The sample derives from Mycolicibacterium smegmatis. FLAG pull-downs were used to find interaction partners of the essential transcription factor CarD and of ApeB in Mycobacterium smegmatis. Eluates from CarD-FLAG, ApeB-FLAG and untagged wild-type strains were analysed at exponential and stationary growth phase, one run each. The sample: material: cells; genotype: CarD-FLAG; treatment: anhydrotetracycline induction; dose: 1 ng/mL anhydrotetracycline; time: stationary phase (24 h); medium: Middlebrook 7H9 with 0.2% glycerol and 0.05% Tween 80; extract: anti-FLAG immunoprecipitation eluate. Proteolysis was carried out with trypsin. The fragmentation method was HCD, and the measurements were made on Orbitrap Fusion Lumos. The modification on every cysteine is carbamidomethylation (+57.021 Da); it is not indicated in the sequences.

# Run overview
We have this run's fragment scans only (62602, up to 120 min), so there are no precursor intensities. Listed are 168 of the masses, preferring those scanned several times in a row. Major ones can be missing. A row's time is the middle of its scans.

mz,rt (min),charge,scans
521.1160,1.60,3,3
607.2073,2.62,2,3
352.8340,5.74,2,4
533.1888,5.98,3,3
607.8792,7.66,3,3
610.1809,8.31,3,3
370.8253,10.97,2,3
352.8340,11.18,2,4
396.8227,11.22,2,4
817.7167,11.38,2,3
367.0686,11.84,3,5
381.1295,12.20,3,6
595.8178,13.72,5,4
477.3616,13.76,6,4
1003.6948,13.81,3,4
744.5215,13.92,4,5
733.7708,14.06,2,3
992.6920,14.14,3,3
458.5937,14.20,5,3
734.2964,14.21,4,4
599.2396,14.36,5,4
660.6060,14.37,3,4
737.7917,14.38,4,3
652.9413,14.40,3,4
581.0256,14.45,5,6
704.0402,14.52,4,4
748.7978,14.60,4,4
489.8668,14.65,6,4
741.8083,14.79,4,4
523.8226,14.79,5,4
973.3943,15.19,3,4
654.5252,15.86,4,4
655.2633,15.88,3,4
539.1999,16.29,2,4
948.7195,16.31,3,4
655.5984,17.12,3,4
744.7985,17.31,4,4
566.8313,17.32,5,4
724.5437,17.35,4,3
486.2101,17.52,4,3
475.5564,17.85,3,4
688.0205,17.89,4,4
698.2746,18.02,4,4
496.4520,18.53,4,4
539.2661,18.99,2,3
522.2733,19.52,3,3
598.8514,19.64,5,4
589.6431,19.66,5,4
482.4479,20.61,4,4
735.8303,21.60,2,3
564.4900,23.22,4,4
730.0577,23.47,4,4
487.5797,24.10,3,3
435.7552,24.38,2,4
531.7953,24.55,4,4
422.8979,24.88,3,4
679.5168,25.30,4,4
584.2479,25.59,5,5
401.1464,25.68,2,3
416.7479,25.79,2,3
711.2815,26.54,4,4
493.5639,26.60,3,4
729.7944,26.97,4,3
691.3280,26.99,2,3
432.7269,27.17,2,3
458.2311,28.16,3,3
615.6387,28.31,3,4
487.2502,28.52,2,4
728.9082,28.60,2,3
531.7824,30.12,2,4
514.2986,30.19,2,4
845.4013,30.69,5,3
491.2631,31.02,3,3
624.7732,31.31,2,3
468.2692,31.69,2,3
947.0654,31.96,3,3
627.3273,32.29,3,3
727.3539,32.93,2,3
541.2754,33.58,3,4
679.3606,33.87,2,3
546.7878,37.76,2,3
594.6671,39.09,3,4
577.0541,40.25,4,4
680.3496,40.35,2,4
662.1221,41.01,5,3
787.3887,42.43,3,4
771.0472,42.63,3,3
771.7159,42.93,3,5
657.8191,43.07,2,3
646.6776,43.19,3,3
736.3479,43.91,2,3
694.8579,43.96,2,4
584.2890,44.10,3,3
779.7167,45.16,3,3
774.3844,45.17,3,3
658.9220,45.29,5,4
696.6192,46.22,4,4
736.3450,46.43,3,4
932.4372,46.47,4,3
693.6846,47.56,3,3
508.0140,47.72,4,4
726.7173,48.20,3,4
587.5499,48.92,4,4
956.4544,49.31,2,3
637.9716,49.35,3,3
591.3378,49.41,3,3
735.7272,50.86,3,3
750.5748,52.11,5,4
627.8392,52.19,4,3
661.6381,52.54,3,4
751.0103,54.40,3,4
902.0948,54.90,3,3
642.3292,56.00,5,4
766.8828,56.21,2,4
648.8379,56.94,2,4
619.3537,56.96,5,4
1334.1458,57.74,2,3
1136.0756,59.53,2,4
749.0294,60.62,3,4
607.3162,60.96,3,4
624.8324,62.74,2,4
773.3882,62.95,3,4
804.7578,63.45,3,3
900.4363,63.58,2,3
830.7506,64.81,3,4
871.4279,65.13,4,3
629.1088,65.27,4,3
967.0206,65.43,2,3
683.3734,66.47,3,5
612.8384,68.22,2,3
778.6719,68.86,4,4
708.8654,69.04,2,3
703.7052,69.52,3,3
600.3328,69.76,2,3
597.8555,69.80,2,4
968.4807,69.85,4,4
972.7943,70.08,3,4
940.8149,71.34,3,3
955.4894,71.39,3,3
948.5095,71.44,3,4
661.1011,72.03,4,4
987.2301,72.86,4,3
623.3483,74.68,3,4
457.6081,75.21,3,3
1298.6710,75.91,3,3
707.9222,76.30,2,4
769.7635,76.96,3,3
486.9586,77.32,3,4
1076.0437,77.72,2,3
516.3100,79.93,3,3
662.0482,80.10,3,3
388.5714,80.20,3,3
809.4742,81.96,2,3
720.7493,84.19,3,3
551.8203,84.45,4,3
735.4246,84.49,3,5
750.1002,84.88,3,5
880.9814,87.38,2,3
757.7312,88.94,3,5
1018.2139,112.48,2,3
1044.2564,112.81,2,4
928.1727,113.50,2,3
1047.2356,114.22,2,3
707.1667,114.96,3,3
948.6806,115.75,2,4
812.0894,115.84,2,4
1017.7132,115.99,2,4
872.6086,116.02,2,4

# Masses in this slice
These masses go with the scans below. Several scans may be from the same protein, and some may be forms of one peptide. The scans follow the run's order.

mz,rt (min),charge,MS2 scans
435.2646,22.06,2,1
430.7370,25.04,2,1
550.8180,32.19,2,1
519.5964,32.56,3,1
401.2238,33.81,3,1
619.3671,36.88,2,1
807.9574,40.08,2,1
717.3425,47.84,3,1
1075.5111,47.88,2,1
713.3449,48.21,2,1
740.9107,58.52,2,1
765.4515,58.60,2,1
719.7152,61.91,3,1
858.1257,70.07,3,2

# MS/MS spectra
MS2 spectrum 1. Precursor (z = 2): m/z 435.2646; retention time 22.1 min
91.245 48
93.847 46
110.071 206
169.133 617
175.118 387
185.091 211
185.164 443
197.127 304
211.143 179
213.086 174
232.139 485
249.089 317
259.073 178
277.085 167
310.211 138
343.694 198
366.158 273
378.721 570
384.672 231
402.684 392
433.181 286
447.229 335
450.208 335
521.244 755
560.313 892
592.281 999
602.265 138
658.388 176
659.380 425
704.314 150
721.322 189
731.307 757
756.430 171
Leading candidate: IPVIASNR
Confidence: very high
Close rivals: none
What each peak is: 560.31 -> y5; 378.72 -> y7^2+; 659.38 -> y6; 175.12 -> y1; 447.23 -> y4; 211.14 -> b2; 756.43 -> y7; 310.21 -> b3

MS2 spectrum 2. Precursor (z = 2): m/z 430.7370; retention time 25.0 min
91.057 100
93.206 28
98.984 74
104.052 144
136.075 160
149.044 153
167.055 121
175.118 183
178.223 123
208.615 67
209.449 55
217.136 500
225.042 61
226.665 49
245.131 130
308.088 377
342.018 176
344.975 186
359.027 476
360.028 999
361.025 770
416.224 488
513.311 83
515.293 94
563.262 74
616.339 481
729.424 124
Leading candidate: MLTVPGSR
Confidence: very high
Close rivals: none
What each peak is: 217.14 -> a2; 416.22 -> y4; 616.34 -> y6; 175.12 -> y1; 104.05 -> Imm-M; 245.13 -> b2; 729.42 -> y7; 515.29 -> y5; 208.62 -> y4^2+

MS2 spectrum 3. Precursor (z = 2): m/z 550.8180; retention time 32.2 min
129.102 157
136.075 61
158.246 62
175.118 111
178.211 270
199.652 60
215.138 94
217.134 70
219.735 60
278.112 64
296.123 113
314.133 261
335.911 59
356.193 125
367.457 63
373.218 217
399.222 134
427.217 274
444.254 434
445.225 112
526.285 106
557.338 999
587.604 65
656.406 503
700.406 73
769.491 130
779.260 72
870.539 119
Leading candidate: ETTLVLAPTR
Confidence: very high
Close rivals: none
What each peak is: 557.34 -> y5; 656.41 -> y6; 444.25 -> y4; 427.22 -> b4-H2O; 314.13 -> b3-H2O; 373.22 -> y3; 769.49 -> y7; 356.19 -> y3-NH3; 870.54 -> y8; 445.23 -> b4; 175.12 -> y1; 526.29 -> b5-H2O; 215.14 -> internal-TL

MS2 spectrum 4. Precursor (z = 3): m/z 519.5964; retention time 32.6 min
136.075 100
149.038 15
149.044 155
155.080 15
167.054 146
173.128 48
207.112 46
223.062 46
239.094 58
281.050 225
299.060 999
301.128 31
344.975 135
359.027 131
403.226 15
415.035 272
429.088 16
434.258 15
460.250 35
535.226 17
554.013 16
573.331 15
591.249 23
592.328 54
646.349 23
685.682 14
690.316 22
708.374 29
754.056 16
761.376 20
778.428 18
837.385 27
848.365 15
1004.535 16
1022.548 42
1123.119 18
Leading candidate: YAYHPFSVSASSIK
Confidence: high
Close rivals: none
What each peak is: 136.08 -> Imm-Y; 592.33 -> y6; 207.11 -> a2; 1022.55 -> y10; 778.43 -> y8; 535.23 -> b4; 1004.54 -> y10-H2O; 434.26 -> y4; 848.37 -> b7-H2O

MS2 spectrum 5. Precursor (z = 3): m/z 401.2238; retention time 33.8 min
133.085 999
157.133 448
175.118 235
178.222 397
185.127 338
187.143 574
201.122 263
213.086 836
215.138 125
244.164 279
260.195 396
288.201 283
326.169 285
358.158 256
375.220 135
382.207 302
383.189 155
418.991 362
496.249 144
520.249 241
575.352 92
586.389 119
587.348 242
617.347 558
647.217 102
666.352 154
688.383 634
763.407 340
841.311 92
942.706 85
Leading candidate: LPDIPGIDHPK
Confidence: very high
Close rivals: none
What each peak is: 763.41 -> y7; 382.21 -> y7^2+; 326.17 -> b3; 244.16 -> y2; 666.35 -> y6; 496.25 -> y4

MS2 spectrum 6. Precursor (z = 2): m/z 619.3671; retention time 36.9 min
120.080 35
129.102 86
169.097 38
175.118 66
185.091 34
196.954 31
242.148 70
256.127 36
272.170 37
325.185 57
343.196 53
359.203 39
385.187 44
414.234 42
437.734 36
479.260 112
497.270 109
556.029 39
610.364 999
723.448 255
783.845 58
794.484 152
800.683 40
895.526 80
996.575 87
Leading candidate: GALTTALPAPAVR
Confidence: very high
Close rivals: none
What each peak is: 610.36 -> y6; 723.45 -> y7; 794.48 -> y8; 497.27 -> b6-H2O; 996.58 -> y10; 895.53 -> y9; 242.15 -> b3; 175.12 -> y1; 325.19 -> b4-H2O; 343.20 -> b4; 169.10 -> internal-PA

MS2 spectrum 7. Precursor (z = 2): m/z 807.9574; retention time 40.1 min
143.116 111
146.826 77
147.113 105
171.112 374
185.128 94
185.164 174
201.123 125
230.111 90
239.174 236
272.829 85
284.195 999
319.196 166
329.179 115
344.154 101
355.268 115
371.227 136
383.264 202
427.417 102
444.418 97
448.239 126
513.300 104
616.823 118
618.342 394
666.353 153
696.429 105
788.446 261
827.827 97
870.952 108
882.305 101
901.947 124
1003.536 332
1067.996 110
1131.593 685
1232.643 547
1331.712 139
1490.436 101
Leading candidate: VAIVTGANTGLGLETAK
Confidence: very high
Close rivals: none
What each peak is: 284.20 -> b3; 1131.59 -> y12; 1232.64 -> y13; 618.34 -> y6; 171.11 -> b2; 1003.54 -> y10; 788.45 -> y8; 383.26 -> b4; 319.20 -> y3; 666.35 -> y14^2+; 1331.71 -> y14; 371.23 -> internal-IVTG; 448.24 -> y4; 201.12 -> y2-NH3; 616.82 -> y13^2+; 355.27 -> a4; 329.18 -> internal-VTGA; 143.12 -> a2; 147.11 -> y1; 344.15 -> internal-TGAN; 185.13 -> internal-AI; 230.11 -> internal-TGA

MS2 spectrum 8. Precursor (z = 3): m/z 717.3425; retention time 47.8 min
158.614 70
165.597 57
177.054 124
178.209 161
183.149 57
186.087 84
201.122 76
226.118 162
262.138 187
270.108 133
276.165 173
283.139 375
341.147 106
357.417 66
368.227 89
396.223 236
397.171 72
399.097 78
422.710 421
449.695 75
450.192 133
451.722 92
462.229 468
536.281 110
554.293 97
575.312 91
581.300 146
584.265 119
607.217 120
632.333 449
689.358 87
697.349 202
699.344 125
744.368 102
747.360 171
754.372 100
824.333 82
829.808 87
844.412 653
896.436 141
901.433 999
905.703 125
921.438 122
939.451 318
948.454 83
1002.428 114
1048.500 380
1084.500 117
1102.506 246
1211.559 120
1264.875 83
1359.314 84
Leading candidate: AATDPGALGGQYFGPDGIGETR
Confidence: very high
Close rivals: none
What each peak is: 901.43 -> y9; 844.41 -> y8; 462.23 -> y4; 632.33 -> y6; 422.71 -> y8^2+; 1048.50 -> y10; 939.45 -> b11; 1102.51 -> b12; 396.22 -> internal-PGALG; 697.35 -> b8; 276.17 -> y2; 747.36 -> y7; 226.12 -> b3-H2O; 896.44 -> y18^2+; 270.11 -> internal-DPG; 921.44 -> b11-H2O; 1211.56 -> y11; 584.27 -> b7; 1084.50 -> b12-H2O; 341.15 -> b4-H2O; 754.37 -> b9; 575.31 -> y5; 186.09 -> internal-GQ

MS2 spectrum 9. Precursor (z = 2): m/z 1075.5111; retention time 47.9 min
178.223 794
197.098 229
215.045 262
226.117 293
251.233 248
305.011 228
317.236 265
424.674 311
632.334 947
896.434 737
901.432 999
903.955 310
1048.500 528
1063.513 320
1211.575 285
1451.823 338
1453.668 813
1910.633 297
Same neutral mass as scan 8, in a different charge state and at about the same time. Shared peaks include that scan's y6, y9, y10, y11 and y18^2+.
Leading candidate: AATDPGALGGQYFGPDGIGETR
Confidence: high
Close rivals: none
What each peak is: 901.43 -> y9; 632.33 -> y6; 1453.67 -> y14; 896.43 -> y18^2+; 1048.50 -> y10; 226.12 -> b3-H2O; 1211.58 -> y11

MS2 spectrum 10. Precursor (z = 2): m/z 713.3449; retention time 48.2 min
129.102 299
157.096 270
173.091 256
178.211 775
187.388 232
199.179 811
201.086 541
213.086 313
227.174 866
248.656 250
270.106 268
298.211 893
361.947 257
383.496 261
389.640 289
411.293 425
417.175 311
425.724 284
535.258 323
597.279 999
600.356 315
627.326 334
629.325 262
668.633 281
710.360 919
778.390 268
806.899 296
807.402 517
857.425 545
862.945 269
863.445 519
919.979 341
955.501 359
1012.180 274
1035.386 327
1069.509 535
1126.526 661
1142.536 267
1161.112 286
Leading candidate: EAVGPDFIVCYR
Confidence: very high
Close rivals: none
What each peak is: 597.28 -> y4; 710.36 -> y5; 1126.53 -> y9; 857.43 -> y6; 201.09 -> b2; 1069.51 -> y8; 535.26 -> y8^2+; 417.18 -> internal-GPDF; 270.11 -> internal-GPD; 173.09 -> a2

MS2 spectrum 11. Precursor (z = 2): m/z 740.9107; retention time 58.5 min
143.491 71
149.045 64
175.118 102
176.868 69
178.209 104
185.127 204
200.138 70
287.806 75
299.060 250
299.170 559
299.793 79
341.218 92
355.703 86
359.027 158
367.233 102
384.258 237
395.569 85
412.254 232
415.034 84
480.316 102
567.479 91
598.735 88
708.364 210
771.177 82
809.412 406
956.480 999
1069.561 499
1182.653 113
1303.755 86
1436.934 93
Leading candidate: LANLLFTYELQR
Confidence: very high
Close rivals: none
What each peak is: 956.48 -> y7; 299.17 -> b3; 1069.56 -> y8; 809.41 -> y6; 384.26 -> a4; 412.25 -> b4; 708.36 -> y5; 185.13 -> b2; 1182.65 -> y9; 175.12 -> y1; 341.22 -> internal-NLL

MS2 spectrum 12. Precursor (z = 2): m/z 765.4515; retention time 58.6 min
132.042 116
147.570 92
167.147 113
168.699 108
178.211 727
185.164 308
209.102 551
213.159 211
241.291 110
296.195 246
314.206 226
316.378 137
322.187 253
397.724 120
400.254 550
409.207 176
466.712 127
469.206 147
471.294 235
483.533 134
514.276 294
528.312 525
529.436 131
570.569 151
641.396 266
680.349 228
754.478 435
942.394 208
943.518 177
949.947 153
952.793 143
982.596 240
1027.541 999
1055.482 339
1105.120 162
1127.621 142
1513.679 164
Leading candidate: VLTYAEVILGAPVGK
Confidence: very high
Close rivals: none
What each peak is: 400.25 -> y4; 528.31 -> y6; 754.48 -> y8; 185.16 -> a2; 641.40 -> y7; 296.20 -> b3-H2O; 982.60 -> y10; 471.29 -> y5; 314.21 -> b3; 213.16 -> b2
Probably mixed in: AHLDMTESGLLVPIHWATFR [z=3] - 209.10 -> b2; 322.19 -> b3; 680.35 -> y5; 942.39 -> b9; 1027.54 -> y8; 1055.48 -> b10

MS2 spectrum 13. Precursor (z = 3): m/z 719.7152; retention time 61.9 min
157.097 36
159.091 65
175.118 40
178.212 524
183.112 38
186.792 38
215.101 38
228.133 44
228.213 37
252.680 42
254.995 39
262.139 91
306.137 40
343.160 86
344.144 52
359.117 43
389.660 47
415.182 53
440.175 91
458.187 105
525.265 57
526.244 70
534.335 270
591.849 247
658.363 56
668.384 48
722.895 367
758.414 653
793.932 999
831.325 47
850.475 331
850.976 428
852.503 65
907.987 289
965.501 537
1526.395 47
Leading candidate: AGVDDLAAFDDVVLATGVRPR
Confidence: high
Close rivals: none
What each peak is: 793.93 -> y15^2+; 758.41 -> y14^2+; 965.50 -> y18^2+; 850.98 -> y16^2+ M+1; 722.90 -> y13^2+; 850.48 -> y16^2+; 907.99 -> y17^2+; 534.34 -> y10^2+; 591.85 -> y11^2+; 458.19 -> b5; 440.18 -> b5-H2O; 343.16 -> b4; 852.50 -> y8-NH3; 415.18 -> internal-DDLA; 344.14 -> internal-DDL; 668.38 -> y6-NH3; 228.13 -> b3; 175.12 -> y1; 215.10 -> internal-VD; 157.10 -> internal-GV

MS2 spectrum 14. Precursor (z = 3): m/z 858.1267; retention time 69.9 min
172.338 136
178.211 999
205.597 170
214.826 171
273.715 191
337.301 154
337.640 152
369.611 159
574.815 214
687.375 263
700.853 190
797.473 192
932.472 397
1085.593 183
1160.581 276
Leading candidate: VPTIVTSVPNSAFVDISSAVAENVR
Confidence: low
Close rivals: none
What each peak is: 932.47 -> y9; 1160.58 -> y11; 687.38 -> y6; 797.47 -> b8

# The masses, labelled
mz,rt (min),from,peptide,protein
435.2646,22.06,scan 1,IPVIASNR,"2,4-dienoyl-coA reductase (A0R2I2)"
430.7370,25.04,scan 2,MLTVPGSR,Short-chain dehydrogenase/reductase SDR (I7FX58)
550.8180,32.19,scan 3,ETTLVLAPTR,"2,4-dienoyl-coA reductase (A0R2I2)"
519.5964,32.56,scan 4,YAYHPFSVSASSIK,"2,4-dienoyl-coA reductase (A0R2I2)"
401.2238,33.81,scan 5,LPDIPGIDHPK,"2,4-dienoyl-coA reductase (A0R2I2)"
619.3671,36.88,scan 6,GALTTALPAPAVR,"2,4-dienoyl-coA reductase (A0R2I2)"
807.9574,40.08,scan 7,VAIVTGANTGLGLETAK,Short-chain dehydrogenase/reductase SDR (I7FX58)
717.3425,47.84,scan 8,AATDPGALGGQYFGPDGIGETR,Short-chain dehydrogenase/reductase SDR (I7FX58)
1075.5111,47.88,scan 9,AATDPGALGGQYFGPDGIGETR,Short-chain dehydrogenase/reductase SDR (I7FX58)
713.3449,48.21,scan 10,EAVGPDFIVCYR,"2,4-dienoyl-coA reductase (A0R2I2)"
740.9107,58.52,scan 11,LANLLFTYELQR,Short-chain dehydrogenase/reductase SDR (I7FX58)
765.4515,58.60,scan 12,VLTYAEVILGAPVGK,"2,4-dienoyl-coA reductase (A0R2I2)"
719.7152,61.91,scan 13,AGVDDLAAFDDVVLATGVRPR,"2,4-dienoyl-coA reductase (A0R2I2)"
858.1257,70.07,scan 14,VPTIVTSVPNSAFVDISSAVAENVR (uncertain),"2,4-dienoyl-coA reductase (A0R2I2), if the peptide is right"

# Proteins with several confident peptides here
- Scans 1, 3, 4, 5, 6, 10, 12 and 13: 8 peptides of 2,4-dienoyl-coA reductase (MSMEG_5124, A0R2I2). These scans cover residues 108-121, 204-215, 282-289, 363-372, 449-495 and 540-552 of its 671 residues. Scan 14 may belong here too.
- Scans 2, 7, 8, 9 and 11: 4 peptides of Short-chain dehydrogenase/reductase SDR (MSMEI_0857, I7FX58). These scans cover residues 16-32, 137-144, 181-192 and 242-263 of its 305 residues.